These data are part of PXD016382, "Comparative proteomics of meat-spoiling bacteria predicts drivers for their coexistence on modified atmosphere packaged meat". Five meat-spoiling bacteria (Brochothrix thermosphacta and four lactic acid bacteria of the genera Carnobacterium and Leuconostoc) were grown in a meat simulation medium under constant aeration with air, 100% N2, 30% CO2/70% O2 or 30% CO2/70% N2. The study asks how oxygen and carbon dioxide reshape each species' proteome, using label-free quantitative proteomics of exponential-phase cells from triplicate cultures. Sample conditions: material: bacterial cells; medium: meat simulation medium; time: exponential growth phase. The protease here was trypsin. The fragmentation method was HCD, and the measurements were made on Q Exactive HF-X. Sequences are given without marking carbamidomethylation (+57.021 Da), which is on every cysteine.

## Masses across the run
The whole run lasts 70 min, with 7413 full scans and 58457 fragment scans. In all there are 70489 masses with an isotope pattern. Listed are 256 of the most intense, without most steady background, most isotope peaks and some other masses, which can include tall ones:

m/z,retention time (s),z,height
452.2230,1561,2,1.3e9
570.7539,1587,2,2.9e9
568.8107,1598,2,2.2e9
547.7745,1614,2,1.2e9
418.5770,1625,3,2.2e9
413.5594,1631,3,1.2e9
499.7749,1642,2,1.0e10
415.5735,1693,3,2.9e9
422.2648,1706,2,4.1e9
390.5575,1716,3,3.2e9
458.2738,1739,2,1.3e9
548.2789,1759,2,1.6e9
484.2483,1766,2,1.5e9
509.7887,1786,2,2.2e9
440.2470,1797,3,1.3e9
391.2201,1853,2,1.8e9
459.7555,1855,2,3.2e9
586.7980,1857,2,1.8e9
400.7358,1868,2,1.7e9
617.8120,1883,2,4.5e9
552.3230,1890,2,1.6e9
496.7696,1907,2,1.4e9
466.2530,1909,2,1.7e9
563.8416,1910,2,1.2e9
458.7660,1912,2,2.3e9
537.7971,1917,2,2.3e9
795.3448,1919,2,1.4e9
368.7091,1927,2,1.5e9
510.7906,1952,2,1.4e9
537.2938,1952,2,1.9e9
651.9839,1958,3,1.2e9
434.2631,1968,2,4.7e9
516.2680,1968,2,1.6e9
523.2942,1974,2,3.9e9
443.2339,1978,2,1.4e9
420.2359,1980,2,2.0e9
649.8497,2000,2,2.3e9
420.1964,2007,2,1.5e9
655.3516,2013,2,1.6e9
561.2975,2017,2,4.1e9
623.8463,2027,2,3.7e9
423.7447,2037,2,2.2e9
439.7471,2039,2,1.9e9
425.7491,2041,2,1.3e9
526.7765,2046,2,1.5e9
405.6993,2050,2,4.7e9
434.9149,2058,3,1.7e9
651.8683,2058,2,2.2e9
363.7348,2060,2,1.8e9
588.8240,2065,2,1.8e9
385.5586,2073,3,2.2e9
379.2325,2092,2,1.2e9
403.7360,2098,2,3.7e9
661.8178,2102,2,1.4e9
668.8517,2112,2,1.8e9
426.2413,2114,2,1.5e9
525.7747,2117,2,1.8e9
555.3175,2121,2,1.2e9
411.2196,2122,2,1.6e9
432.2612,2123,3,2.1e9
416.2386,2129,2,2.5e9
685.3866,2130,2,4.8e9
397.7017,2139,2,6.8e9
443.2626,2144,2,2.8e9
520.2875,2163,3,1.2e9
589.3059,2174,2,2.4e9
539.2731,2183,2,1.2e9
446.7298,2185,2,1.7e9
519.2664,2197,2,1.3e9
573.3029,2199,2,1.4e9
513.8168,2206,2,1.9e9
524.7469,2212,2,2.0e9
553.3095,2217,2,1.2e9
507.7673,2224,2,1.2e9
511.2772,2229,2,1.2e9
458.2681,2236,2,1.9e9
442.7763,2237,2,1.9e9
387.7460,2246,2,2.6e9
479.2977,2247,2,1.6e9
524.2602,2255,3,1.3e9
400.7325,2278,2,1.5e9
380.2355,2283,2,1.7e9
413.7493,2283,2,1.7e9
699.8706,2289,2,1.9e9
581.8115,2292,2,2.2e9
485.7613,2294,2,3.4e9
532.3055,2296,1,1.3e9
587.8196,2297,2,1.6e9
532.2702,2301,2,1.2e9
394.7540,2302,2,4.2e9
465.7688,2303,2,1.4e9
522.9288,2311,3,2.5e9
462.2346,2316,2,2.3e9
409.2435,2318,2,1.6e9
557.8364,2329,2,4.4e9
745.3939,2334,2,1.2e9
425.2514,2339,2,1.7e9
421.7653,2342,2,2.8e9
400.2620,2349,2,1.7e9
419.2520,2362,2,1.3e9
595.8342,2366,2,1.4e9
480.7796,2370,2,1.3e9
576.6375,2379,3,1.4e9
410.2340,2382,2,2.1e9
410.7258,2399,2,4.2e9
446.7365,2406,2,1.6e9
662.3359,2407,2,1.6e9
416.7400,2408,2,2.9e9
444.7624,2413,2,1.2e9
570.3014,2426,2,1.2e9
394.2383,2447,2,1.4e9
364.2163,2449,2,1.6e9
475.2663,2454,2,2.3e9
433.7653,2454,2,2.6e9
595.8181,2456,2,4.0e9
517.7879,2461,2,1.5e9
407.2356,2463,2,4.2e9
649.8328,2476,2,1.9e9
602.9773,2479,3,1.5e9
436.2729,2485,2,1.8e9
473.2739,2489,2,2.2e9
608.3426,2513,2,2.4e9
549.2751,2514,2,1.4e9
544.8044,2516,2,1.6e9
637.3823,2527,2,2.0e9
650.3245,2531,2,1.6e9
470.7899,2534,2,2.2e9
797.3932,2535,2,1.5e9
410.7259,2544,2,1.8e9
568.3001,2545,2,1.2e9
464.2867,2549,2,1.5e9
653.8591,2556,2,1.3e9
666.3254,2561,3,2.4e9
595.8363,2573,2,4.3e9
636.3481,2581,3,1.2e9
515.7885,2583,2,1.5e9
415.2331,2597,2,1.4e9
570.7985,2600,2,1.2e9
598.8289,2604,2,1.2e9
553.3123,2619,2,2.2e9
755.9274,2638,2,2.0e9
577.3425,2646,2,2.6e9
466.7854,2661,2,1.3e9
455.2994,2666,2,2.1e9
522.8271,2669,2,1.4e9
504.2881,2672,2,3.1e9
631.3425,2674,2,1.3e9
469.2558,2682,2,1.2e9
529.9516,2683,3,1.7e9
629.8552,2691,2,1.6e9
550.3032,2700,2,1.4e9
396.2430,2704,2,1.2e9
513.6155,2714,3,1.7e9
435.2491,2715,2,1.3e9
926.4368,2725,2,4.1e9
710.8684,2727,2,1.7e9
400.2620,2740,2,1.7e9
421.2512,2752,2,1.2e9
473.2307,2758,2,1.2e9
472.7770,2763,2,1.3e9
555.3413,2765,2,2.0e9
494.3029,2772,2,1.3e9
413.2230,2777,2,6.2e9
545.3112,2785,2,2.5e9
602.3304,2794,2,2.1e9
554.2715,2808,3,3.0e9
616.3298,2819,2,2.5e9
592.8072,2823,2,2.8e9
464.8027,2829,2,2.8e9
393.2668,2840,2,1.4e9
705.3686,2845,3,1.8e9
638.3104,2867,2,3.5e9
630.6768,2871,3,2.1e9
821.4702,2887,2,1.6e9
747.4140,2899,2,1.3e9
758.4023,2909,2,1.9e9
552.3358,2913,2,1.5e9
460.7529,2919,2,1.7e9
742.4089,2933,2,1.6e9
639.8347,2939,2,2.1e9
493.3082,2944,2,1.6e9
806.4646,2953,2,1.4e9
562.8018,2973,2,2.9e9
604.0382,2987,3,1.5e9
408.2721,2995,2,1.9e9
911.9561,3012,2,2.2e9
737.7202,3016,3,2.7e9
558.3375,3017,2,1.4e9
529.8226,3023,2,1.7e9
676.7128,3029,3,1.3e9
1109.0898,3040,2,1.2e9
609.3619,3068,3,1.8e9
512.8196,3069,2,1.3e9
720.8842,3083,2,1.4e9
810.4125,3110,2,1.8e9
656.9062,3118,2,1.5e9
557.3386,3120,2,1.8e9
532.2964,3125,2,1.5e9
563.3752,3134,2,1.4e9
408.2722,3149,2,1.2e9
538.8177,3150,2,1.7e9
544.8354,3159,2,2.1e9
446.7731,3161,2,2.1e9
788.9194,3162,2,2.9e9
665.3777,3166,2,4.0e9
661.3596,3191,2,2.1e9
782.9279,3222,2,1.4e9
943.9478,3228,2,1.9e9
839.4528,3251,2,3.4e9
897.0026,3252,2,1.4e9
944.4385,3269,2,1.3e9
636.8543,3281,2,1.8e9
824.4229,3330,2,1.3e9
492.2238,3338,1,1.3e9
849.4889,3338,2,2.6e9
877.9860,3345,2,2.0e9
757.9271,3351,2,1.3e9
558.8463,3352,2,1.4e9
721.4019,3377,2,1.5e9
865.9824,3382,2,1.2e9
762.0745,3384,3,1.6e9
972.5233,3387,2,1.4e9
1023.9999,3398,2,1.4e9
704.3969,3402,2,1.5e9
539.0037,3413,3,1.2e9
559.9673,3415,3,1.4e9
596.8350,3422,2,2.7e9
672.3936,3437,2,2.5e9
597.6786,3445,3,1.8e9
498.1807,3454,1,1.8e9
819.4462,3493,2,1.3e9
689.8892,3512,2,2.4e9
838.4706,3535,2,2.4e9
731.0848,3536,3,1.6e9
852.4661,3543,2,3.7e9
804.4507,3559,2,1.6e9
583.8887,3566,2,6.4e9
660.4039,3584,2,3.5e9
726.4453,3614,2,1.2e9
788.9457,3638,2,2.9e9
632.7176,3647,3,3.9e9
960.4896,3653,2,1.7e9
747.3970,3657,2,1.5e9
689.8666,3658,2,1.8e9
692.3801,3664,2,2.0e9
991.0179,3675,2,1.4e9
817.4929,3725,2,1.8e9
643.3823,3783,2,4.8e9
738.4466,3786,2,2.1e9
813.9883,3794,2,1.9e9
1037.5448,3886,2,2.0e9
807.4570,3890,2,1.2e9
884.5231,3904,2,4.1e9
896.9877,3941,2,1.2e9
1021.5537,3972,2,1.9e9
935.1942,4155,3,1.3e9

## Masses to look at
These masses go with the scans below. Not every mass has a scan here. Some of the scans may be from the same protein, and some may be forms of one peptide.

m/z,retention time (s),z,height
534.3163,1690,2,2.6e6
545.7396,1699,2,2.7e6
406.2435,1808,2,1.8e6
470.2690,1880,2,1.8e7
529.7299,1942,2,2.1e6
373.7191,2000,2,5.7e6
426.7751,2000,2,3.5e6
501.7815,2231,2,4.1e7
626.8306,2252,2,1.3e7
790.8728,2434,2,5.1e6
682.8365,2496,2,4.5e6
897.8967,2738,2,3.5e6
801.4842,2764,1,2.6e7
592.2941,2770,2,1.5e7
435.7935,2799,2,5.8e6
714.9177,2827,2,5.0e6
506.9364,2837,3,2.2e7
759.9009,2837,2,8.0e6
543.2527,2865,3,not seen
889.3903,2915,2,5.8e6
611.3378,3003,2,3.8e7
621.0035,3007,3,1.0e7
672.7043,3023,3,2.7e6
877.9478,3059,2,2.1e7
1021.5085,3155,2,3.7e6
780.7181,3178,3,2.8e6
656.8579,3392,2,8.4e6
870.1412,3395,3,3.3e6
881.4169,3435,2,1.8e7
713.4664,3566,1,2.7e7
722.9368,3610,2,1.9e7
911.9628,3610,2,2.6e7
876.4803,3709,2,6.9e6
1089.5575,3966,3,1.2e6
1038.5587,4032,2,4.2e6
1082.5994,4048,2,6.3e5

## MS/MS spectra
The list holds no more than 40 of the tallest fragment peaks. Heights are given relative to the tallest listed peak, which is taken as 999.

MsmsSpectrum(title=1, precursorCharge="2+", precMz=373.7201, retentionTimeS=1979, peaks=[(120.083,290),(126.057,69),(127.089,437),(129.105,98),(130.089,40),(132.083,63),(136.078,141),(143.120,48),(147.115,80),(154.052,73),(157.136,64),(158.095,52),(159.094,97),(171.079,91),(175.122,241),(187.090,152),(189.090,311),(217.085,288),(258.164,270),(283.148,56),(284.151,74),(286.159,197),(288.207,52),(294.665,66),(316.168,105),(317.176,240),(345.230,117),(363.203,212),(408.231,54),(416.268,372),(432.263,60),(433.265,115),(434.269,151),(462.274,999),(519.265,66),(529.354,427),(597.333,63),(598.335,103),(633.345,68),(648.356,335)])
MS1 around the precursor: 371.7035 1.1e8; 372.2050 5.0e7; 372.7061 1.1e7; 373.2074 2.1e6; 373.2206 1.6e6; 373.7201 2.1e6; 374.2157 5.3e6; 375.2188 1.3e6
Peptide candidates:
#1 SEIAGIR via the M+1 peak | 0.99
Source protein: Elongation factor 3 (CNY62_12545, A0A1D2LU15)
Assignments: 158.095 (y1-NH3), 175.122 (y1), 189.090 (a2), 217.085 (b2), 288.207 (y2), 345.230 (y3), 416.268 (y4), 529.354 (y5)

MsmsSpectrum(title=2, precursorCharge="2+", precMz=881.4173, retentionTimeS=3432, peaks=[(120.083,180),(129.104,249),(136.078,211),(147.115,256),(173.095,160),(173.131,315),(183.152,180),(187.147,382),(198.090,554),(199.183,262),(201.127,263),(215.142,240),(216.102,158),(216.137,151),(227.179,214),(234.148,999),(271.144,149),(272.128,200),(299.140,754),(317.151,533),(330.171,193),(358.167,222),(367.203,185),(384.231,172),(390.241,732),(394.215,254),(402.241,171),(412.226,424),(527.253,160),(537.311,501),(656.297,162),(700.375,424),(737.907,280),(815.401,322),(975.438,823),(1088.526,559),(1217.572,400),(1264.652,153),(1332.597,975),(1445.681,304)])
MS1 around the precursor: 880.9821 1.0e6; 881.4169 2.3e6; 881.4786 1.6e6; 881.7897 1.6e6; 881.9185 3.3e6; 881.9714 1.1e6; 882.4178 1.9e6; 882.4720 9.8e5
Peptide candidates:
#1 GSATLDELCDYFGVSK | 0.99
Source protein: DeoR/GlpR transcriptional regulator (iolR, A0A1D2KT05)
Assignments: 120.083 (F immonium), 129.104 (y1-H2O), 136.078 (Y immonium), 147.115 (y1), 173.095 (AT internal), 187.147 (TL-CO internal), 198.090 (b3-H2O), 215.142 (TL internal), 216.102 (b3), 216.137 (y2-H2O), 234.148 (y2), 299.140 (b4-H2O), 317.151 (b4), 330.171 (TLD internal), 358.167 (LDE internal), 390.241 (y4), 412.226 (b5-H2O), 527.253 (b6-H2O), 537.311 (y5), 656.297 (b7-H2O), 700.375 (y6), 815.401 (y7), 975.438 (y8), 1088.526 (y9), 1217.572 (y10), 1332.597 (y11), 1445.681 (y12)

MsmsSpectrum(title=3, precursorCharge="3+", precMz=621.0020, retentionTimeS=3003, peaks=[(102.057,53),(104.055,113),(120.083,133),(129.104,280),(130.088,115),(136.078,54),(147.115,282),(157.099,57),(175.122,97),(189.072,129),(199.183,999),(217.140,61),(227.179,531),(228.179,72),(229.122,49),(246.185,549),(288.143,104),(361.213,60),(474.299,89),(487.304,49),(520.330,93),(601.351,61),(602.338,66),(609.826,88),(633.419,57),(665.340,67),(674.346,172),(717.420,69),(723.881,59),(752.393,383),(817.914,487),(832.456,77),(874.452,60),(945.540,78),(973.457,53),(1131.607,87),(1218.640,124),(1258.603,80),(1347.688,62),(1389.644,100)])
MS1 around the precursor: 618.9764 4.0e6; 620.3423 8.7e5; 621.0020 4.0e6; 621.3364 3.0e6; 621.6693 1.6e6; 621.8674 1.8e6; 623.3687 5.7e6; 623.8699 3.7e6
Peptide candidates:
#1 LLMGVESGEIDKDIDVK | 0.99
Source protein: TetR/AcrR family transcriptional regulator (CNY62_03595, A0A1D2K1L3)
Assignments: 102.057 (E immonium), 104.055 (M immonium), 129.104 (y1-H2O), 130.088 (y1-NH3), 147.115 (y1), 157.099 (GV internal), 189.072 (MG internal), 199.183 (a2), 227.179 (b2), 229.122 (VE internal), 246.185 (y2), 288.143 (MGV internal), 361.213 (y3), 474.299 (y4), 609.826 (y11(2+)), 665.340 (y12-H2O(2+)), 674.346 (y12(2+)), 717.420 (y6), 723.881 (y13(2+)), 752.393 (y14(2+)), 817.914 (y15(2+)), 832.456 (y7), 874.452 (y16(2+)), 945.540 (y8), 1131.607 (y10), 1218.640 (y11), 1347.688 (y12)

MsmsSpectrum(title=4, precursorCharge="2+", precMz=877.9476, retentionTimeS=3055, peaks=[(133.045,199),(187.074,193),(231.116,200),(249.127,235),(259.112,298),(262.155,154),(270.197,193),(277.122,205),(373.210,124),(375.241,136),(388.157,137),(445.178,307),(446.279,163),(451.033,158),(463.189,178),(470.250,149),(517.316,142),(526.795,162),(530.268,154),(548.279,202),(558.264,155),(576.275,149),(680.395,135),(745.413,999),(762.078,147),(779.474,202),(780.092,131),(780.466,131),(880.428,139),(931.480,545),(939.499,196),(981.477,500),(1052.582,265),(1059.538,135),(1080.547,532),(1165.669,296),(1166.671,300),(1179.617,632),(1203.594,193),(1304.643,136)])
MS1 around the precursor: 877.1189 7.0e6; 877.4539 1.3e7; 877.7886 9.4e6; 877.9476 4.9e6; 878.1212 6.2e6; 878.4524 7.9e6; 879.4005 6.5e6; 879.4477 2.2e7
Peptide candidates:
#1 EFEGIVVTNDYNLNK | 0.90
Source protein: PIN/TRAM domain-containing protein (BTBSAS_270005, A0A1D2JVE8)
Assignments: 249.127 (a2), 259.112 (b2-H2O), 277.122 (b2), 388.157 (b3-H2O), 445.178 (b4-H2O), 463.189 (b4), 548.279 (a5), 558.264 (b5-H2O), 576.275 (b5), 880.428 (y7), 981.477 (y8), 1080.547 (y9), 1179.617 (y10)
Likely interfering peptide: RLPANQVCILCTGSQGEPMAALSR/3 at m/z 877.12, with 262.155 (y2), 270.197 (b2), 375.241 (y3), 446.279 (y4), 517.316 (y5), 680.395 (b6), 745.413 (y7), 931.480 (y9), 939.499 (b8), 1052.582 (b9), 1059.538 (y10), 1165.669 (b10), 1203.594 (y12), 1304.643 (y13)

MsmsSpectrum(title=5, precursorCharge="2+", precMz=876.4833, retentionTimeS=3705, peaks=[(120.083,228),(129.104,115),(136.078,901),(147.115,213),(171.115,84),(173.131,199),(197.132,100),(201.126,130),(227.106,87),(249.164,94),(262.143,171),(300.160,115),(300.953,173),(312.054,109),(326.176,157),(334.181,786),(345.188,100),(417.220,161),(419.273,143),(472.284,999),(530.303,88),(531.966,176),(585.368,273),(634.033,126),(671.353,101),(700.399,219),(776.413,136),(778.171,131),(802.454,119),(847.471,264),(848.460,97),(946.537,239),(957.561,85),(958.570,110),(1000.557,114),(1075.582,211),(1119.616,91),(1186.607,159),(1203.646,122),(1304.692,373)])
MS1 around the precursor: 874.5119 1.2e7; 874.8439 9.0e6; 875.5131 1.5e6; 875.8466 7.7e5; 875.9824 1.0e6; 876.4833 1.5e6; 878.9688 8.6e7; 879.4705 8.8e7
Peptide candidates:
#1 IGYLTQEVFDLPLDK via the M+1 peak | 0.99
Source protein: Elongation factor 3 (CNY62_12545, A0A1D2LU15)
Assignments: 120.083 (F immonium), 129.104 (y1-H2O), 136.078 (Y immonium), 147.115 (y1), 171.115 (b2), 262.143 (y2), 326.176 (DLP internal), 334.181 (b3), 472.284 (y4), 530.303 (b5-H2O), 585.368 (y5), 700.399 (y6), 847.471 (y7), 946.537 (y8), 1075.582 (y9), 1186.607 (y10-NH3), 1203.646 (y10), 1304.692 (y11)

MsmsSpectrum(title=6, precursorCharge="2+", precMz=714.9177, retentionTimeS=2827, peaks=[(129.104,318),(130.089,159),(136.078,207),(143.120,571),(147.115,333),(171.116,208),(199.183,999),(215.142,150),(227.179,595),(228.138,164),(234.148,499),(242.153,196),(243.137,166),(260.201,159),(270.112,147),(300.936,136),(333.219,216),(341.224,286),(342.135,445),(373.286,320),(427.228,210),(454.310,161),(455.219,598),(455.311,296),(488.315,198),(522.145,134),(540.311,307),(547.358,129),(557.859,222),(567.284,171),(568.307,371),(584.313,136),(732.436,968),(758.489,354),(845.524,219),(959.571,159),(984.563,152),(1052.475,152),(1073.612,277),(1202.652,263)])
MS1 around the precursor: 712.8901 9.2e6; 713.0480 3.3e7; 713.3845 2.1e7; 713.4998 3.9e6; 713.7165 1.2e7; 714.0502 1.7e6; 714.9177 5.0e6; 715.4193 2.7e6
Peptide candidates:
#1 LLENNIGQTLVSK | 0.99
Source protein: LysR family transcriptional regulator (CNY62_05625, A0A1D2KJQ2)
Assignments: 129.104 (y1-H2O), 130.089 (y1-NH3), 143.120 (IG-CO internal), 147.115 (y1), 171.116 (IG internal), 199.183 (a2), 215.142 (TL internal), 227.179 (b2), 228.138 (NI internal), 234.148 (y2), 243.137 (LE internal), 333.219 (y3), 547.358 (y5), 567.284 (b5-NH3), 584.313 (b5), 732.436 (y7), 845.524 (y8), 959.571 (y9), 1073.612 (y10), 1202.652 (y11)

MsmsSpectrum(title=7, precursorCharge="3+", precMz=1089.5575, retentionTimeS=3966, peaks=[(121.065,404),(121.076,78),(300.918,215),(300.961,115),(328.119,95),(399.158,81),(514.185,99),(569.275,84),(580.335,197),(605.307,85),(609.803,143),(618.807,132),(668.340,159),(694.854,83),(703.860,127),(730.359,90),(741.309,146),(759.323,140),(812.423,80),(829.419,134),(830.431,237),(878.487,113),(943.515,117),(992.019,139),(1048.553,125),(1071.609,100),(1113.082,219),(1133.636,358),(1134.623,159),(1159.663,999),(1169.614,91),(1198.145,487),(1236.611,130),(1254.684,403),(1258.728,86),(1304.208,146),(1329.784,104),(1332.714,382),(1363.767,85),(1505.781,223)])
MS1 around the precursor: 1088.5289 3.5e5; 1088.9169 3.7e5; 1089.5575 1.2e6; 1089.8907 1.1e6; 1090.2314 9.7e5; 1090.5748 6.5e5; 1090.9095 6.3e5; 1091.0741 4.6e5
Peptide candidates:
#1 ESEADQVLGLELGADDYVTKPFNALTLMAR | 0.60
#2 none of these | 0.40
Source protein: DNA-binding response regulator (CNY62_10000, A0A1D2LZ62), if the peptide is right
Assignments: 328.119 (b3-H2O), 399.158 (b4-H2O), 514.185 (b5-H2O), 741.309 (b7-H2O), 759.323 (b7), 992.019 (y18(2+)), 1048.553 (y19(2+)), 1113.082 (y20(2+)), 1133.636 (y10), 1169.614 (y21(2+)), 1198.145 (y22(2+)), 1254.684 (y23(2+)), 1304.208 (y24(2+))

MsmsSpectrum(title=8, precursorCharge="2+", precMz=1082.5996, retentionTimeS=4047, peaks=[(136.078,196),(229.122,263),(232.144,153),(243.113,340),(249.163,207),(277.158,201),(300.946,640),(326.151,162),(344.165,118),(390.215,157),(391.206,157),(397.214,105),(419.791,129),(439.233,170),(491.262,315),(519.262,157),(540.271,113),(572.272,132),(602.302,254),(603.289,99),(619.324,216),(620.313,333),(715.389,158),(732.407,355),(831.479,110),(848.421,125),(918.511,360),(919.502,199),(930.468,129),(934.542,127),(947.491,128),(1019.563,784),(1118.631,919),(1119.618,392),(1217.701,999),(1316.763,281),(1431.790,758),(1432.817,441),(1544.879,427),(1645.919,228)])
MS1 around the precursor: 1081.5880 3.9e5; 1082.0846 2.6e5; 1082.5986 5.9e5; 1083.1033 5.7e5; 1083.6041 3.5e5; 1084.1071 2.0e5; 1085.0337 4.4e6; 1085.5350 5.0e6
Peptide candidates:
#1 YINQTIDVVVTSVLQTSAGR | 0.99
Source protein: PIN/TRAM domain-containing protein (BTBSAS_270005, A0A1D2JVE8)
Assignments: 136.078 (Y immonium), 229.122 (ID internal), 232.144 (y2), 243.113 (NQ internal), 249.163 (a2), 277.158 (b2), 390.215 (y4), 391.206 (b3), 491.262 (y5), 519.262 (b4), 602.302 (b5-H2O), 603.289 (b5-NH3), 619.324 (y6), 620.313 (b5), 715.389 (b6-H2O), 732.407 (y7), 831.479 (y8), 848.421 (b7), 918.511 (y9), 919.502 (a8), 930.468 (b8-NH3), 947.491 (b8), 1019.563 (y10), 1118.631 (y11), 1217.701 (y12), 1316.763 (y13), 1431.790 (y14), 1544.879 (y15), 1645.919 (y16)

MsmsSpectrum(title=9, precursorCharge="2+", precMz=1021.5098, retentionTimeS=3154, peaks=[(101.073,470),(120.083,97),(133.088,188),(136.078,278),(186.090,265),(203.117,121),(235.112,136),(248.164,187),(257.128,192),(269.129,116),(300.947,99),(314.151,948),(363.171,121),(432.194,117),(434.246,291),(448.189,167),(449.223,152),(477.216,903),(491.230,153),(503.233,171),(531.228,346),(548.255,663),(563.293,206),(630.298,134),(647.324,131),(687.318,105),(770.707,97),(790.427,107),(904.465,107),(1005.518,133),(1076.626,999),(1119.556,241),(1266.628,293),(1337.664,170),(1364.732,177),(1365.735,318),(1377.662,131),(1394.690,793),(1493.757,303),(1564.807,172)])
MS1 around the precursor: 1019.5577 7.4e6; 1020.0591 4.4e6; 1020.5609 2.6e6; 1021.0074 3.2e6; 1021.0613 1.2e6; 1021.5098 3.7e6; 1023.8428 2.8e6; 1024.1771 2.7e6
Peptide candidates:
#1 EGKYAVGAFNTNNLEWTK | 0.90
Source protein: Fructose-1,6-bisphosphate aldolase, class II (fba, A0A2R7ZQQ4, Carnobacterium divergens)
Assignments: 120.083 (F immonium), 136.078 (Y immonium), 248.164 (y2), 363.171 (FNT internal), 434.246 (y3), 477.216 (FNTN internal), 563.293 (y4), 790.427 (y6), 904.465 (y7), 1005.518 (y8), 1119.556 (y9), 1266.628 (y10), 1337.664 (y11), 1377.662 (y12-NH3), 1394.690 (y12), 1493.757 (y13), 1564.807 (y14)

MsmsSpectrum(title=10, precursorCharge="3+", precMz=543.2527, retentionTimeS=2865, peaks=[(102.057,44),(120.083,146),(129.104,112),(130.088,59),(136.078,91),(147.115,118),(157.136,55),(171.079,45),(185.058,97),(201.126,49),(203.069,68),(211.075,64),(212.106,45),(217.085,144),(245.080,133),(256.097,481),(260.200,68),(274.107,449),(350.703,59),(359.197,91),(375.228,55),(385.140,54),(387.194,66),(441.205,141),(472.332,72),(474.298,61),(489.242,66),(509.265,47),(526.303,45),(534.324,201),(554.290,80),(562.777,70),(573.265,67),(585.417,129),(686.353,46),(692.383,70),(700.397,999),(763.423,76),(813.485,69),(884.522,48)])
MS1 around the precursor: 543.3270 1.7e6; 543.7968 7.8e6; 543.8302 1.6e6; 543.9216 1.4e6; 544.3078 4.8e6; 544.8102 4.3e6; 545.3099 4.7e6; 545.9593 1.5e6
Peptide candidates:
#1 EDNAAFGAYLHM(ox)GGR via the M+3 peak | 0.50
#2 EDN(deam)AAFGAYLHM(ox)GGR via the M+2 peak | 0.15
#3 none of these | 0.35
Source protein: Elongation factor Ts (tsf, A0AAW8RBL8, Carnobacterium divergens), if the peptide is right
Assignments (best match): 102.057 (a1), 120.083 (F immonium), 136.078 (Y immonium), 217.085 (a2), 245.080 (b2), 489.242 (y9(2+)), 509.265 (y5-CH4SO), 562.777 (y10(2+)), 573.265 (y5), 686.353 (y6)

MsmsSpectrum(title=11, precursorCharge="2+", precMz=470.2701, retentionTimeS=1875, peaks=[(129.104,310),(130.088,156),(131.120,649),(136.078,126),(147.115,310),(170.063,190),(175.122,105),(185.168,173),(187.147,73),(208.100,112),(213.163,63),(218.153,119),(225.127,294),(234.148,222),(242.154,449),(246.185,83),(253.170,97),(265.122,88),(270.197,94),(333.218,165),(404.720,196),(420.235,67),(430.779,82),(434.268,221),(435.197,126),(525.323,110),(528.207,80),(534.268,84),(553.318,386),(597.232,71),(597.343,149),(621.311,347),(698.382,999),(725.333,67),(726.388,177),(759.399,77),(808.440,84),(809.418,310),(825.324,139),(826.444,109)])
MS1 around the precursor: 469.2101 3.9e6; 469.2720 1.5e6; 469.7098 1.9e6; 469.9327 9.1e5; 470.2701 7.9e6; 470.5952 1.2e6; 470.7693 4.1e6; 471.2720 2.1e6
Peptide candidates:
#1 LQTYTSVK | 0.99
Source protein: TetR/AcrR family transcriptional regulator (CNY62_03595, A0A1D2K1L3)
Assignments: 129.104 (y1-H2O), 130.088 (y1-NH3), 136.078 (Y immonium), 147.115 (y1), 225.127 (b2-NH3), 242.154 (b2), 246.185 (y2), 265.122 (TY internal), 333.218 (y3), 404.720 (y7-H2O(2+)), 434.268 (y4), 698.382 (y6), 808.440 (y7-H2O), 809.418 (y7-NH3), 826.444 (y7)

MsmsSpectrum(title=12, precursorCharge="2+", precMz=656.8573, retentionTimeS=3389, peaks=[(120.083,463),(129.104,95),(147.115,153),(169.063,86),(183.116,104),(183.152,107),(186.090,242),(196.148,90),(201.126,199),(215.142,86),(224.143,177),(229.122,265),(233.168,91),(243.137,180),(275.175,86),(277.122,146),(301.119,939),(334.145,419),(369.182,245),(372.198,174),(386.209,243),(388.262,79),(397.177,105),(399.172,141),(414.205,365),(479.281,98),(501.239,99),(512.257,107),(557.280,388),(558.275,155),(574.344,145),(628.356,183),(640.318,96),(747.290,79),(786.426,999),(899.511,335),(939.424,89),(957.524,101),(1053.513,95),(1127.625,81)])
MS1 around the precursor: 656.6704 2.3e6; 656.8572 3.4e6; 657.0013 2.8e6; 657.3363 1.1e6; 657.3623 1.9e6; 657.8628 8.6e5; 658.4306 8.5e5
Peptide candidates:
#1 ANDIIPDWLQK | 0.99
Source protein: Putative helicase DnaB chromosome replication initiation and membrane attachment protein (BTBSAS_10210, A0A2X0QC69)
Assignments: 129.104 (y1-H2O), 147.115 (y1), 169.063 (b2-NH3), 186.090 (b2), 201.126 (DI-CO internal), 229.122 (DI internal), 275.175 (y2), 301.119 (b3), 386.209 (a4), 388.262 (y3), 397.177 (b4-NH3), 399.172 (PDW internal), 414.205 (b4), 512.257 (IPDW internal), 574.344 (y4), 640.318 (PDWLQ internal), 786.426 (y6), 899.511 (y7), 1127.625 (y9)

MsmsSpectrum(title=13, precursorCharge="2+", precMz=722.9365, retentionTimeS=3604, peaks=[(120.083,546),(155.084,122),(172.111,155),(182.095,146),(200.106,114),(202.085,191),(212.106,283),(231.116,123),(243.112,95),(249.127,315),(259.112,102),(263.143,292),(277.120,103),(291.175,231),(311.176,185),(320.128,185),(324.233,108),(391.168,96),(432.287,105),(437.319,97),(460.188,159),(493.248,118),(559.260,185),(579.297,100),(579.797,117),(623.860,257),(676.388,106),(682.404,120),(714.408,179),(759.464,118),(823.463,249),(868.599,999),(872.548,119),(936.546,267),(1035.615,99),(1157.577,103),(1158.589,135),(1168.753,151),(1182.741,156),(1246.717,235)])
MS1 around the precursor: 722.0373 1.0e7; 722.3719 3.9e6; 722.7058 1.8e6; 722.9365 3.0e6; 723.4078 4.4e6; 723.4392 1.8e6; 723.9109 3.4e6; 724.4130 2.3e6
Peptide candidates:
#1 EFSNVPIIILTAK | 0.90
Source protein: DNA-binding response regulator (CNY62_10000, A0A1D2LZ62)
Assignments: 120.083 (F immonium), 249.127 (a2), 259.112 (b2-H2O), 277.120 (b2), 432.287 (y4), 460.188 (b4-H2O), 559.260 (b5-H2O), 714.408 (prec-NH3(2+)), 868.599 (y8), 1168.753 (y11)

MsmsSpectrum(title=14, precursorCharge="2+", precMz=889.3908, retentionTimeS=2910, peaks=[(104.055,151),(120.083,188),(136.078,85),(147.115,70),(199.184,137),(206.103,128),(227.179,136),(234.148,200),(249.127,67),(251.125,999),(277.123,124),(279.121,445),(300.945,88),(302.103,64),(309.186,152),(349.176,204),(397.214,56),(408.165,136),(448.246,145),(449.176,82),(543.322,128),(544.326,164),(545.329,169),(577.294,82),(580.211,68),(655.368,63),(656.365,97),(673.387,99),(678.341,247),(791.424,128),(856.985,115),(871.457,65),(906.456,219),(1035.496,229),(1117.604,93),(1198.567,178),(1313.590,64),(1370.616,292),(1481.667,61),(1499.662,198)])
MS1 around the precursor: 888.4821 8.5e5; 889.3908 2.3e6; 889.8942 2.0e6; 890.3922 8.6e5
Peptide candidates:
#1 MFEGDYEDITEVDSK | 0.99
Source protein: PIN/TRAM domain-containing protein (BTBSAS_270005, A0A1D2JVE8)
Assignments: 104.055 (M immonium), 120.083 (F immonium), 136.078 (Y immonium), 147.115 (y1), 234.148 (y2), 249.127 (FE-CO internal), 251.125 (a2), 277.123 (FE internal), 279.121 (b2), 302.103 (EGD internal), 349.176 (y3), 408.165 (b3), 448.246 (y4), 449.176 (FEGD internal), 577.294 (y5), 580.211 (b5), 678.341 (y6), 791.424 (y7), 906.456 (y8), 1035.496 (y9), 1198.567 (y10), 1313.590 (y11), 1370.616 (y12), 1499.662 (y13)

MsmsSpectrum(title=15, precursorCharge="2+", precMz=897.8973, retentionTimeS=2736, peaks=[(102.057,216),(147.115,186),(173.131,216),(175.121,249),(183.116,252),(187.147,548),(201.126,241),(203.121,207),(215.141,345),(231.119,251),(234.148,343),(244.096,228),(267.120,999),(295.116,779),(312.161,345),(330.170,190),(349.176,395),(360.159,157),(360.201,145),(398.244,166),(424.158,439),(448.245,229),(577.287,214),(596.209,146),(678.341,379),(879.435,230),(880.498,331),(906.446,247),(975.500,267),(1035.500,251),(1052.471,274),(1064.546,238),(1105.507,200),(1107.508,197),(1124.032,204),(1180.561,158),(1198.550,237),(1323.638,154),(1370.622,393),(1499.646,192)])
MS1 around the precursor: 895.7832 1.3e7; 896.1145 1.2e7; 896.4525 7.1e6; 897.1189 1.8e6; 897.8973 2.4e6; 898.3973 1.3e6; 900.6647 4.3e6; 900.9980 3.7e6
Peptide candidates:
#1 M(ox)FEGDYEDITEVDSK via the M+1 peak | 0.90
Source protein: PIN/TRAM domain-containing protein (BTBSAS_270005, A0A1D2JVE8)
Assignments: 102.057 (E immonium), 147.115 (y1), 187.147 (IT-CO internal), 215.141 (IT internal), 234.148 (y2), 267.120 (a2), 295.116 (b2), 312.161 (DIT-H2O internal), 330.170 (DIT internal), 349.176 (y3), 360.159 (b3-CH4SO), 424.158 (b3), 448.245 (y4), 577.287 (y5), 596.209 (b5), 678.341 (y6), 906.446 (y8), 1035.500 (y9), 1180.561 (y10-H2O), 1198.550 (y10), 1370.622 (y12), 1499.646 (y13)

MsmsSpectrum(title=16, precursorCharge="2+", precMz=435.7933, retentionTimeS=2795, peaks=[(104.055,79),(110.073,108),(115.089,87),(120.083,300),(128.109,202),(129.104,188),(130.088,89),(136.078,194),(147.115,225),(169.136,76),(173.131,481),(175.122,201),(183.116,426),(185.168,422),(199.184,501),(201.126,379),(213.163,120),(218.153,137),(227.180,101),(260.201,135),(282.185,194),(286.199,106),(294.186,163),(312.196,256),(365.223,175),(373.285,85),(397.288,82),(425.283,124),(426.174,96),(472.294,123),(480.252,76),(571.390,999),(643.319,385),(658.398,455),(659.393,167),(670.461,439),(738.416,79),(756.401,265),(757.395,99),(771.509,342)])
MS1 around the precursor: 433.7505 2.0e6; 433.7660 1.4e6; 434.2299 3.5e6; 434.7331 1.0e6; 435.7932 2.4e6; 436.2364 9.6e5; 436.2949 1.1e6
Peptide candidates:
#1 VTVPTIIK | 0.99
Source protein: Putative helicase DnaB chromosome replication initiation and membrane attachment protein (BTBSAS_10210, A0A2X0QC69)
Assignments: 129.104 (y1-H2O), 130.088 (y1-NH3), 147.115 (y1), 173.131 (a2), 183.116 (b2-H2O), 199.184 (II-CO internal), 201.126 (b2), 227.180 (II internal), 260.201 (y2), 282.185 (b3-H2O), 286.199 (y5(2+)), 294.186 (PTI-H2O internal), 312.196 (PTI internal), 373.285 (y3), 425.283 (PTII internal), 571.390 (y5), 670.461 (y6), 771.509 (y7)

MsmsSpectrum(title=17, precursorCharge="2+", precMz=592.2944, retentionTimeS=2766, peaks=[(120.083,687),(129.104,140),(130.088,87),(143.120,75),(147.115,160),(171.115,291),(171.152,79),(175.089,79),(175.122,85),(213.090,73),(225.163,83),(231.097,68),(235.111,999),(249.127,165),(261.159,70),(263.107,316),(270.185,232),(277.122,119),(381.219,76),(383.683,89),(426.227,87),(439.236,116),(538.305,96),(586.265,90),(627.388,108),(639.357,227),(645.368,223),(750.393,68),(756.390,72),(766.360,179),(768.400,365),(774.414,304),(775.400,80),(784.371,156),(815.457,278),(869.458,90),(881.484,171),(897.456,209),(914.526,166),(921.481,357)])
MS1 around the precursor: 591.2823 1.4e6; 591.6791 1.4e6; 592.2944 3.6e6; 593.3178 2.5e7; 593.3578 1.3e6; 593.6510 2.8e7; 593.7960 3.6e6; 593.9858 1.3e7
Peptide candidates:
#1 DFFEEQQIK | 0.99
Source protein: DeoR/GlpR transcriptional regulator (iolR, A0A1D2KT05)
Assignments: 120.083 (F immonium), 129.104 (y1-H2O), 130.088 (y1-NH3), 147.115 (y1), 235.111 (a2), 249.127 (FE-CO internal), 263.107 (b2), 277.122 (FE internal), 645.368 (y5), 774.414 (y6), 921.481 (y7)

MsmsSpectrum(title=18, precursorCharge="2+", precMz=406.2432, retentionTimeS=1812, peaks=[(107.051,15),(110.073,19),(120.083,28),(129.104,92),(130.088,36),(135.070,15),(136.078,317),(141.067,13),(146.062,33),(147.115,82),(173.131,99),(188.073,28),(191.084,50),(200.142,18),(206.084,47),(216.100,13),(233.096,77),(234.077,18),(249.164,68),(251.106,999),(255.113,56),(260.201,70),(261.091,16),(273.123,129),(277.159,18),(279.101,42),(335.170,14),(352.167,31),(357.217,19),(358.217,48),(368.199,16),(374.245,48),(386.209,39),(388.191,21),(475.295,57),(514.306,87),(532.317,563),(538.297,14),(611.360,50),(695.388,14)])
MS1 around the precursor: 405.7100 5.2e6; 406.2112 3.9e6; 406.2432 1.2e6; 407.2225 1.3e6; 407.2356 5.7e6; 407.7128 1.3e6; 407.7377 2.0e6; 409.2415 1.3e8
Peptide candidates:
#1 TVDVHIK | 0.90
Source protein: DNA-binding response regulator (CNY62_10000, A0A1D2LZ62)
Assignments: 110.073 (H immonium), 130.088 (y1-NH3), 147.115 (y1), 173.131 (a2), 260.201 (y2), 611.360 (y5)

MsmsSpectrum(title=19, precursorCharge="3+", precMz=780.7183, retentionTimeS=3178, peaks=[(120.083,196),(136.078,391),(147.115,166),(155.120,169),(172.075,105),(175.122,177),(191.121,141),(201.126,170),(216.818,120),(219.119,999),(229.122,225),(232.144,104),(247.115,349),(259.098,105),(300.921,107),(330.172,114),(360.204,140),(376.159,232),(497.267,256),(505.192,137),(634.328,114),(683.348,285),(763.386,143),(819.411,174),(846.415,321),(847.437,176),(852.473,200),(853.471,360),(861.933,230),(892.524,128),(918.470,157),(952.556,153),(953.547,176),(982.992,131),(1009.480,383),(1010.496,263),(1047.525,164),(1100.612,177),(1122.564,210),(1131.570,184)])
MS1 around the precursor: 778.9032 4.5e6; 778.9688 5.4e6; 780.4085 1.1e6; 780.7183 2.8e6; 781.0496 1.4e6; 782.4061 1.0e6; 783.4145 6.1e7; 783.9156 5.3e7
Peptide candidates:
#1 M(ox)VEEITNSGQLLYYWHQGR | 0.99
Source protein: Uncharacterized protein (BTBSAS_40052, A0A2X0QXV9)
Assignments: 136.078 (Y immonium), 175.122 (y1), 201.126 (VE-CO internal), 219.119 (a2), 229.122 (VE internal), 232.144 (y2), 247.115 (b2), 259.098 (EE internal), 360.204 (y3), 376.159 (b3), 497.267 (y4), 683.348 (y5), 846.415 (y6), 861.933 (y14(2+)), 918.470 (y15(2+)), 982.992 (y16(2+)), 1009.480 (y7), 1047.525 (y17(2+)), 1122.564 (y8)

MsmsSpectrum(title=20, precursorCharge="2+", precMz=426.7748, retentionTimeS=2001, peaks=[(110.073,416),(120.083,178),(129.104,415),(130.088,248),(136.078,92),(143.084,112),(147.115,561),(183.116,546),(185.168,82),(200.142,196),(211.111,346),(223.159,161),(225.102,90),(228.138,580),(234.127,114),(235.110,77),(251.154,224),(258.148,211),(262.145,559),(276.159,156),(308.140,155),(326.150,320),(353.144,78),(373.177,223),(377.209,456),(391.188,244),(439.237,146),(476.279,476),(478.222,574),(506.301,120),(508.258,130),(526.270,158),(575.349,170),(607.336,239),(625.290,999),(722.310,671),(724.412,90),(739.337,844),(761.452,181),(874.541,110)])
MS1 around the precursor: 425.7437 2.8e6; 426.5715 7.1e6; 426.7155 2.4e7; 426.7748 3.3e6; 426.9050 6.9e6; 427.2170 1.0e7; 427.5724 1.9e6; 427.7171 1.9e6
Peptide candidates:
#1 HLTLIQK | 0.90
Source protein: LysR family transcriptional regulator (CNY62_05625, A0A1D2KJQ2)
Assignments: 110.073 (H immonium), 130.088 (y1-NH3), 147.115 (y1), 223.159 (a2), 251.154 (b2), 258.148 (y2-NH3)

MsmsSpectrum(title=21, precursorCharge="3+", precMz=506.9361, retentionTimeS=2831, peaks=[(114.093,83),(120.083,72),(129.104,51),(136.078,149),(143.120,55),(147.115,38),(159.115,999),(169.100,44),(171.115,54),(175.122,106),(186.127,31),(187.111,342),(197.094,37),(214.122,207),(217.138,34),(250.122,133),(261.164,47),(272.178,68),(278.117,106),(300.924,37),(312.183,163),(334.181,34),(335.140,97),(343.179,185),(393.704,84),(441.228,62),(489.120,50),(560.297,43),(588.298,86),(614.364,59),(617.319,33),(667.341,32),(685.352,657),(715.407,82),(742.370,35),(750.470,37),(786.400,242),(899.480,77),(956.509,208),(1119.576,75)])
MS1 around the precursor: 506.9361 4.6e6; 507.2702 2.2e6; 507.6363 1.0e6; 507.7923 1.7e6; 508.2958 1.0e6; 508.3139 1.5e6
Peptide candidates:
#1 SVVNYGLTPFEHR | 0.99
Source protein: DeoR/GlpR transcriptional regulator (iolR, A0A1D2KT05)
Assignments: 120.083 (F immonium), 136.078 (Y immonium), 143.120 (GL-CO internal), 159.115 (a2), 169.100 (b2-H2O), 171.115 (GL internal), 175.122 (y1), 186.127 (VN-CO internal), 187.111 (b2), 214.122 (VN internal), 250.122 (NY-CO internal), 278.117 (NY internal), 312.183 (y2), 334.181 (YGL internal), 335.140 (NYG internal), 343.179 (y5(2+)), 393.704 (y6(2+)), 441.228 (y3), 560.297 (y9(2+)), 588.298 (y4), 617.319 (y10(2+)), 667.341 (y5-H2O), 685.352 (y5), 786.400 (y6), 899.480 (y7), 956.509 (y8), 1119.576 (y9)

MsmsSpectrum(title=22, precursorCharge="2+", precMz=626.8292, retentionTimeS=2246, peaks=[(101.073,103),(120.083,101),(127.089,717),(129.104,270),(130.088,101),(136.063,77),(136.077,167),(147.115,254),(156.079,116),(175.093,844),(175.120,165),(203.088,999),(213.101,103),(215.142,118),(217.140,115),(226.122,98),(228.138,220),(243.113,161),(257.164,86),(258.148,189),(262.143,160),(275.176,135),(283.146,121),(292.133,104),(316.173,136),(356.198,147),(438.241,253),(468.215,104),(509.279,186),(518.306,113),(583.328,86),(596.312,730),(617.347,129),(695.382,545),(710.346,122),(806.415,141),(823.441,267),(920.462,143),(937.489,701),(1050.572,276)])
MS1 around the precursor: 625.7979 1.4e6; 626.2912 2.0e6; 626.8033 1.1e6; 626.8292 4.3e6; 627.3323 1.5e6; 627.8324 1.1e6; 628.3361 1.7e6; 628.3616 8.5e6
Peptide candidates:
#1 FHSSVKEYQK | 0.15
#2 ELEAVETVM(ox)SK via the M+1 peak | 0.15
#3 none of these | 0.70
Assignments (best match): 120.083 (F immonium), 130.088 (y1-NH3), 136.077 (Y immonium), 147.115 (y1), 258.148 (y2-NH3), 275.176 (y2), 438.241 (y3), 695.382 (y5)

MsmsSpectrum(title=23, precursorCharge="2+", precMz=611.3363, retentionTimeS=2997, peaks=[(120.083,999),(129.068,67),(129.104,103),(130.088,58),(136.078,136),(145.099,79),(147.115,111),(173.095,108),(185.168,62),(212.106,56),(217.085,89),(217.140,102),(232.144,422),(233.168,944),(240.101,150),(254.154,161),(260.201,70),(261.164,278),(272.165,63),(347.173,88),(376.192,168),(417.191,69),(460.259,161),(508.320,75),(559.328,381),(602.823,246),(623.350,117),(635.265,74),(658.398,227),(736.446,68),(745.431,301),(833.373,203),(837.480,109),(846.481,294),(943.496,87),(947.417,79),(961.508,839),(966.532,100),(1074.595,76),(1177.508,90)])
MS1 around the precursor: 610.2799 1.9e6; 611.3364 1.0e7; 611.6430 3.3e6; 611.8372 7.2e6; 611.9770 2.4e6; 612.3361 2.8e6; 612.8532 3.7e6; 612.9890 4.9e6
Peptide candidates:
#1 FLDTSVVIDGR | 0.99
Source protein: PIN/TRAM domain-containing protein (BTBSAS_270005, A0A1D2JVE8)
Assignments: 120.083 (F immonium), 217.085 (DT internal), 232.144 (y2), 233.168 (a2), 261.164 (b2), 347.173 (y3), 376.192 (b3), 460.259 (y4), 559.328 (y5), 602.823 (prec-NH3(2+)), 658.398 (y6), 745.431 (y7), 846.481 (y8), 943.496 (y9-H2O), 961.508 (y9), 1074.595 (y10)
Likely interfering peptide: QQETLDTFLK/2 at m/z 611.83, with 147.115 (y1), 260.201 (y2), 508.320 (y4), 623.350 (y5), 837.480 (y7), 966.532 (y8)

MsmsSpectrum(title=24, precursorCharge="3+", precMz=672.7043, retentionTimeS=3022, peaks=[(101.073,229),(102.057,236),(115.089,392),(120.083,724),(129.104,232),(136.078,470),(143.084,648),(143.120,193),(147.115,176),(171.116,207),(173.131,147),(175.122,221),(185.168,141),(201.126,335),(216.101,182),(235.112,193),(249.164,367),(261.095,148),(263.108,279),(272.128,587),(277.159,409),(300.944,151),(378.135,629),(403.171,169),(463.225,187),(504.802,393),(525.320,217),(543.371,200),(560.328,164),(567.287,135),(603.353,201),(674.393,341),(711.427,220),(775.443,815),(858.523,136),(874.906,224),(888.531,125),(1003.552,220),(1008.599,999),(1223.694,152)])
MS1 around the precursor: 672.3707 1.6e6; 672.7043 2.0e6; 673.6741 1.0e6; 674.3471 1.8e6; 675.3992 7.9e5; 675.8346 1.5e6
Peptide candidates:
#1 AAEMLYLSQPTVSVHIQK via the M+1 peak | 0.90
Source protein: LysR family transcriptional regulator (CNY62_05625, A0A1D2KJQ2)
Assignments: 101.073 (Q immonium), 102.057 (E immonium), 115.089 (a2), 129.104 (y1-H2O), 136.078 (Y immonium), 143.084 (b2), 147.115 (y1), 272.128 (b3), 403.171 (b4), 504.802 (y9(2+)), 525.320 (y4), 711.427 (y6), 1008.599 (y9), 1223.694 (y11)

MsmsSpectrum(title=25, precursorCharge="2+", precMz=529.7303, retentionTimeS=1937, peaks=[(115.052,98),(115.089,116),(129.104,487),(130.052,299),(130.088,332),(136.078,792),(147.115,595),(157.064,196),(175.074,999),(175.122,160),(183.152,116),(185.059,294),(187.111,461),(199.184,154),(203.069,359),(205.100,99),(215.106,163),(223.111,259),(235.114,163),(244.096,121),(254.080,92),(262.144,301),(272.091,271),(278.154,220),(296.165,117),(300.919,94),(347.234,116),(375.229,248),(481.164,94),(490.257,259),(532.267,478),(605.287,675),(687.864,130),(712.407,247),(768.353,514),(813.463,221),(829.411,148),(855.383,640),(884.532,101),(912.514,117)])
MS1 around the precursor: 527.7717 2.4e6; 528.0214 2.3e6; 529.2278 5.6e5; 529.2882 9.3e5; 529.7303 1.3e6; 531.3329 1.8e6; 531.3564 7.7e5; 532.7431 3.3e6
Peptide candidates:
#1 DSSYDDLDK via the M+1 peak | 0.99
Source protein: Elongation factor 3 (CNY62_12545, A0A1D2LU15)
Assignments: 129.104 (y1-H2O), 130.088 (y1-NH3), 136.078 (Y immonium), 147.115 (y1), 175.074 (a2), 185.059 (b2-H2O), 203.069 (b2), 262.144 (y2), 272.091 (b3-H2O), 375.229 (y3), 481.164 (SYDD internal), 490.257 (y4), 605.287 (y5), 768.353 (y6), 855.383 (y7)

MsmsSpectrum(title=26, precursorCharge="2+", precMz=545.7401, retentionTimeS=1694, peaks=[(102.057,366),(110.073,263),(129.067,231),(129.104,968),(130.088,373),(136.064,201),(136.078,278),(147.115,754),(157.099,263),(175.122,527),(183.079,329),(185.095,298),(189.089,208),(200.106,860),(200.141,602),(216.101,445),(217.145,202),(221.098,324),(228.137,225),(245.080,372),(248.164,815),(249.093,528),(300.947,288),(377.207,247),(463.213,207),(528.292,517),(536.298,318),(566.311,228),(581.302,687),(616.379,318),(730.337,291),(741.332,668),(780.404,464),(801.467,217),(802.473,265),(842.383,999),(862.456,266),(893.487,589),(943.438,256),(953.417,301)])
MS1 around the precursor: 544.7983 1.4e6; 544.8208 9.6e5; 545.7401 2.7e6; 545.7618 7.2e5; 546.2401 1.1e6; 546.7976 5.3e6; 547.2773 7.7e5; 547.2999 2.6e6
Peptide candidates:
#1 M(ox)TTCGFETK | 0.99
Source protein: Uncharacterized protein (BTBSAS_40052, A0A2X0QXV9)
Assignments: 102.057 (E immonium), 129.104 (y1-H2O), 130.088 (y1-NH3), 147.115 (y1), 185.095 (b2-CH4SO), 221.098 (a2), 248.164 (y2), 249.093 (b2), 377.207 (y3), 463.213 (y8-H2O(2+)), 581.302 (y5), 741.332 (y6), 842.383 (y7), 943.438 (y8)

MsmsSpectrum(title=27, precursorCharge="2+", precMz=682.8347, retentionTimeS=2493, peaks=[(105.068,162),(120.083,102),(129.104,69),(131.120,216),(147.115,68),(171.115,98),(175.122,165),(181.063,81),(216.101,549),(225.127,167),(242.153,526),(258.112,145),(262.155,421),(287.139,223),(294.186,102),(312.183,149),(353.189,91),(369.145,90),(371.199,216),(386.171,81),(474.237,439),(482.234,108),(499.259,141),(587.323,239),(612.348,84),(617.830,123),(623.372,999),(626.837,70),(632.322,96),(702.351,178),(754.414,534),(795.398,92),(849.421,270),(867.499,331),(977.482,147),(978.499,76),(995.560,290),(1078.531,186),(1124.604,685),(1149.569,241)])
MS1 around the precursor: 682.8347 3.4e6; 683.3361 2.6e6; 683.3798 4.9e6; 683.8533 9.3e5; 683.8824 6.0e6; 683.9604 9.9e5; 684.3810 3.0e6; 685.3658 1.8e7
Peptide candidates:
#1 SQATQFDIPDSR | 0.99
Source protein: Putative helicase DnaB chromosome replication initiation and membrane attachment protein (BTBSAS_10210, A0A2X0QC69)
Assignments: 120.083 (F immonium), 175.122 (y1), 216.101 (b2), 262.155 (y2), 287.139 (b3), 474.237 (y4), 587.323 (y5), 702.351 (y6), 849.421 (y7), 977.482 (y8), 1078.531 (y9), 1149.569 (y10)
Likely interfering peptide: IQEQLMPTIHR/2 at m/z 683.38, with 242.153 (b2), 312.183 (y2), 371.199 (b3), 499.259 (b4), 612.348 (b5), 623.372 (y5), 754.414 (y6), 867.499 (y7), 995.560 (y8), 1124.604 (y9)

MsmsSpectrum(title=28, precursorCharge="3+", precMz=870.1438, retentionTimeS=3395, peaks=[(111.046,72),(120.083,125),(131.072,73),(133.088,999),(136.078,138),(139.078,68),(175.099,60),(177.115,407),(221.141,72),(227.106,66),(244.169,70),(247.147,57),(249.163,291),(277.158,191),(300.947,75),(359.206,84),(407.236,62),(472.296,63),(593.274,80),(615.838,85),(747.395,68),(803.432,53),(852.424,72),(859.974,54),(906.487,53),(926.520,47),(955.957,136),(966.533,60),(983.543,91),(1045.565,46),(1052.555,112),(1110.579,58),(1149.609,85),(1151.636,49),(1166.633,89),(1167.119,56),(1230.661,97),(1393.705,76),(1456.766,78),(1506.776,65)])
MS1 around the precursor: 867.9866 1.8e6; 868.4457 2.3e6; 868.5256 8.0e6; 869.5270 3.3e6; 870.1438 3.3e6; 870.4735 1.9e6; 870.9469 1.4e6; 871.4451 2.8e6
Peptide candidates:
#1 YIIEGTNVLVLDEPTNHLDLPSR | 0.90
Source protein: Elongation factor 3 (CNY62_12545, A0A1D2LU15)
Assignments: 136.078 (Y immonium), 249.163 (a2), 277.158 (b2), 359.206 (y3), 472.296 (y4), 803.432 (y14(2+)), 859.974 (y15(2+)), 966.533 (y17(2+)), 1045.565 (y19(2+)), 1052.555 (y9), 1149.609 (y10), 1166.633 (y21(2+)), 1393.705 (y12), 1506.776 (y13)

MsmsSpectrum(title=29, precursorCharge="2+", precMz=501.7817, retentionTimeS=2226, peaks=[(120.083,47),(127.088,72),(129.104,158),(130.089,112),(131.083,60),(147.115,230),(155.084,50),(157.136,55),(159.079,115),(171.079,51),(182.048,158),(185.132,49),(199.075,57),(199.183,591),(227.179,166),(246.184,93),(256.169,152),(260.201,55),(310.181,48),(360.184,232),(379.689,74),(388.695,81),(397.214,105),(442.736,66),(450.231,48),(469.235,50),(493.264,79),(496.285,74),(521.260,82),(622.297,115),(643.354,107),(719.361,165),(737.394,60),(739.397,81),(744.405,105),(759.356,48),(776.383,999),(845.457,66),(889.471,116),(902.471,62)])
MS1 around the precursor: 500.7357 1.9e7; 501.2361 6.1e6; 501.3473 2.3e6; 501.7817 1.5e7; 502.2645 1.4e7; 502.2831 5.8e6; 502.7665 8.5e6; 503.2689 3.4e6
Peptide candidates:
#1 LLGPTNTMR | 0.99
Source protein: Uncharacterized protein (BTBSAS_40052, A0A2X0QXV9)
Assignments: 127.088 (GP-CO internal), 155.084 (GP internal), 199.183 (a2), 227.179 (b2), 360.184 (y6(2+)), 379.689 (y7-H2O(2+)), 388.695 (y7(2+)), 493.264 (prec-NH3(2+)), 521.260 (y4), 719.361 (y6), 759.356 (y7-NH3), 776.383 (y7), 889.471 (y8)

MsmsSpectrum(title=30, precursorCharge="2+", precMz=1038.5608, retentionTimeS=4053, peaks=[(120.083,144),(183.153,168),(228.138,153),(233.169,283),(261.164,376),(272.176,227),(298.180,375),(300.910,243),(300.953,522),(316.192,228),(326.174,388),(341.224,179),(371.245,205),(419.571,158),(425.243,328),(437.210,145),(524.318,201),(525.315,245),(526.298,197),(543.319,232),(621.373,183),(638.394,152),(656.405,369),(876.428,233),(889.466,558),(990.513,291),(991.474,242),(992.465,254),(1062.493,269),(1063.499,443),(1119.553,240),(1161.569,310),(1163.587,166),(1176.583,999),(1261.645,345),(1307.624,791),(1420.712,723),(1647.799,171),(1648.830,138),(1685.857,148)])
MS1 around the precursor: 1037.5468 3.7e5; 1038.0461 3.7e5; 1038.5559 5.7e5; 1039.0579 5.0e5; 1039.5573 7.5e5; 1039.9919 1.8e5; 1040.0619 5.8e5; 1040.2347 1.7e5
Peptide candidates:
#1 TTLLNIIMGETPTSGSVWR | 0.99
Source protein: Elongation factor 3 (CNY62_12545, A0A1D2LU15)
Assignments: 228.138 (LN internal), 298.180 (b3-H2O), 316.192 (b3), 341.224 (LLN internal), 525.315 (b5-H2O), 526.298 (b5-NH3), 543.319 (b5), 638.394 (b6-H2O), 656.405 (b6), 889.466 (y8), 990.513 (y9), 1119.553 (y10), 1176.583 (y11), 1307.624 (y12), 1420.712 (y13)
Likely interfering peptide: FLEPIDVVVADGFGEDVPR/2 at m/z 1037.55, with 261.164 (b2), 272.176 (y2), 371.245 (y3), 876.428 (y8), 1062.493 (y10), 1161.569 (y11)

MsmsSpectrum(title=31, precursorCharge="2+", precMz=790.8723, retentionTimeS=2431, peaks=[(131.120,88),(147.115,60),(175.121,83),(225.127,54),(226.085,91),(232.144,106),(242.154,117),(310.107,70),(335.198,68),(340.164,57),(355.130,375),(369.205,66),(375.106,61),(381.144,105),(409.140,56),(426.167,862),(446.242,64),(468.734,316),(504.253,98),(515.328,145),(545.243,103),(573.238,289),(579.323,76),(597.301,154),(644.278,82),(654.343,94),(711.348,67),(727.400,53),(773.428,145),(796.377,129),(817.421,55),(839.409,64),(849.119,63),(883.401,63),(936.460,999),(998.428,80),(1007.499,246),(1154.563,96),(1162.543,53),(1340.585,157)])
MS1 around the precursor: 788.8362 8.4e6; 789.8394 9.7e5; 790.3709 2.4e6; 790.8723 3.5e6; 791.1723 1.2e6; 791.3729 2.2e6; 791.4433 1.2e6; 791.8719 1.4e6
Peptide candidates:
#1 LQGNGIDSPEYMEK | 0.90
Source protein: Putative helicase DnaB chromosome replication initiation and membrane attachment protein (BTBSAS_10210, A0A2X0QC69)
Assignments: 147.115 (y1), 225.127 (b2-NH3), 242.154 (b2), 883.401 (y7), 998.428 (y8)

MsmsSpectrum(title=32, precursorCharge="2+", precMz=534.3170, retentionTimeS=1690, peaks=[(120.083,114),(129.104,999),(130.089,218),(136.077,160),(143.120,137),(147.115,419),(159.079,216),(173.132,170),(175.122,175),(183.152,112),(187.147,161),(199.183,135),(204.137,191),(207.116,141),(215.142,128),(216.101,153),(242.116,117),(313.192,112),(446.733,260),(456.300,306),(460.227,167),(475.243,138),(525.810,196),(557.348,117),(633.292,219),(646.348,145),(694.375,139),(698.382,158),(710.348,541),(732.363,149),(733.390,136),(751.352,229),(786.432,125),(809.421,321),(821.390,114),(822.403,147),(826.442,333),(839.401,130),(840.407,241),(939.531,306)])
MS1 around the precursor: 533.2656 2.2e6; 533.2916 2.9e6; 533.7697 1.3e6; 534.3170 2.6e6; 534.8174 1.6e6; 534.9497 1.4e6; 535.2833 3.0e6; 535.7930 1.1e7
Against scan 11, this peptide measures about 128.09 Da heavier. Shared peaks include scan 11's y1, y6 and y7.
Peptide candidates:
#1 KLQTYTSVK | 0.99
Source protein: TetR/AcrR family transcriptional regulator (CNY62_03595, A0A1D2K1L3)
Assignments: 130.089 (y1-NH3), 136.077 (Y immonium), 147.115 (y1), 698.382 (y6), 826.442 (y7), 939.531 (y8)

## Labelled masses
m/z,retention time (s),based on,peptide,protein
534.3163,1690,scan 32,KLQTYTSVK,TetR/AcrR family transcriptional regulator (A0A1D2K1L3)
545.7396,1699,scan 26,M(ox)TTCGFETK,Uncharacterized protein (A0A2X0QXV9)
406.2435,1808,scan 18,TVDVHIK,DNA-binding response regulator (A0A1D2LZ62)
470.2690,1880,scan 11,LQTYTSVK,TetR/AcrR family transcriptional regulator (A0A1D2K1L3)
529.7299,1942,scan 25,DSSYDDLDK via the M+1 peak,Elongation factor 3 (A0A1D2LU15)
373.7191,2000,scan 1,SEIAGIR via the M+1 peak,Elongation factor 3 (A0A1D2LU15)
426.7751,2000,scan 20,HLTLIQK,LysR family transcriptional regulator (A0A1D2KJQ2)
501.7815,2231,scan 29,LLGPTNTMR,Uncharacterized protein (A0A2X0QXV9)
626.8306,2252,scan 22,FHSSVKEYQK (only a guess),-
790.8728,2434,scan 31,LQGNGIDSPEYMEK,Putative helicase DnaB chromosome replication initiation and membrane attachment protein (A0A2X0QC69)
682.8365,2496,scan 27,SQATQFDIPDSR,Putative helicase DnaB chromosome replication initiation and membrane attachment protein (A0A2X0QC69)
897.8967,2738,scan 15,M(ox)FEGDYEDITEVDSK via the M+1 peak,PIN/TRAM domain-containing protein (A0A1D2JVE8)
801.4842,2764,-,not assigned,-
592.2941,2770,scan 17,DFFEEQQIK,iolR
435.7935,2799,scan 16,VTVPTIIK,Putative helicase DnaB chromosome replication initiation and membrane attachment protein (A0A2X0QC69)
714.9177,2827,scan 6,LLENNIGQTLVSK,LysR family transcriptional regulator (A0A1D2KJQ2)
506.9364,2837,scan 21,SVVNYGLTPFEHR,iolR
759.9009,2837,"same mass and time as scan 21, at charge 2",SVVNYGLTPFEHR,iolR
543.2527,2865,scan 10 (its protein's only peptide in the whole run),EDNAAFGAYLHM(ox)GGR via the M+3 peak (uncertain),"tsf, if the peptide is right (rests on one peptide)"
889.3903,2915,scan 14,MFEGDYEDITEVDSK,PIN/TRAM domain-containing protein (A0A1D2JVE8)
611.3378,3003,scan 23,FLDTSVVIDGR,PIN/TRAM domain-containing protein (A0A1D2JVE8)
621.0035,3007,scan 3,LLMGVESGEIDKDIDVK,TetR/AcrR family transcriptional regulator (A0A1D2K1L3)
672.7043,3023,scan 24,AAEMLYLSQPTVSVHIQK via the M+1 peak,LysR family transcriptional regulator (A0A1D2KJQ2)
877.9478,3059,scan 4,EFEGIVVTNDYNLNK,PIN/TRAM domain-containing protein (A0A1D2JVE8)
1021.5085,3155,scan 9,EGKYAVGAFNTNNLEWTK,fba
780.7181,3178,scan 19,M(ox)VEEITNSGQLLYYWHQGR,Uncharacterized protein (A0A2X0QXV9)
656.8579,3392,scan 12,ANDIIPDWLQK,Putative helicase DnaB chromosome replication initiation and membrane attachment protein (A0A2X0QC69)
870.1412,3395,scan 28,YIIEGTNVLVLDEPTNHLDLPSR,Elongation factor 3 (A0A1D2LU15)
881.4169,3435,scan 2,GSATLDELCDYFGVSK,iolR
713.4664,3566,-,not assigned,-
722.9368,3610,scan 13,EFSNVPIIILTAK,DNA-binding response regulator (A0A1D2LZ62)
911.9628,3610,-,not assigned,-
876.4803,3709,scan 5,IGYLTQEVFDLPLDK via the M+1 peak,Elongation factor 3 (A0A1D2LU15)
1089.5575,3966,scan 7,ESEADQVLGLELGADDYVTKPFNALTLMAR (uncertain),"DNA-binding response regulator (A0A1D2LZ62), if the peptide is right"
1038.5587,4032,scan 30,TTLLNIIMGETPTSGSVWR,Elongation factor 3 (A0A1D2LU15)
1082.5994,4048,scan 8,YINQTIDVVVTSVLQTSAGR,PIN/TRAM domain-containing protein (A0A1D2JVE8)

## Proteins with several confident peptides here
- Scans 1, 5, 25, 28 and 30: 5 peptides of Elongation factor 3 (CNY62_12545, A0A1D2LU15). These scans cover residues 334-352, 358-372, 384-390, 423-445 and 522-530 of its 543 residues.
- Scans 2, 17 and 21: 3 peptides of DeoR/GlpR transcriptional regulator (iolR, A0A1D2KT05). These scans cover residues 17-32, 57-69 and 239-247 of its 252 residues.
- Scans 3, 11 and 32: 3 peptides of TetR/AcrR family transcriptional regulator (CNY62_03595, A0A1D2K1L3). These scans cover residues 73-81 and 139-155 of its 193 residues.
- Scans 4, 8, 14, 15 and 23: 4 peptides of PIN/TRAM domain-containing protein (BTBSAS_270005, A0A1D2JVE8). These scans cover residues 168-178, 237-251, 258-272 and 333-352 of its 360 residues.
- Scans 6, 20 and 24: 3 peptides of LysR family transcriptional regulator (CNY62_05625, A0A1D2KJQ2). These scans cover residues 20-37, 213-225 and 245-251 of its 276 residues.
- Scans 12, 16, 27 and 31: 4 peptides of Putative helicase DnaB chromosome replication initiation and membrane attachment protein (BTBSAS_10210, A0A2X0QC69). These scans cover residues 192-203, 363-376, 425-435 and 456-463 of its 489 residues.
- Scans 13 and 18: 2 peptides of DNA-binding response regulator (CNY62_10000, A0A1D2LZ62). These scans cover residues 70-82 and 198-204 of its 232 residues. Scan 7 may belong here too.
- Scans 19, 26 and 29: 3 peptides of Uncharacterized protein (BTBSAS_40052, A0A2X0QXV9). These scans cover residues 32-68 of its 96 residues.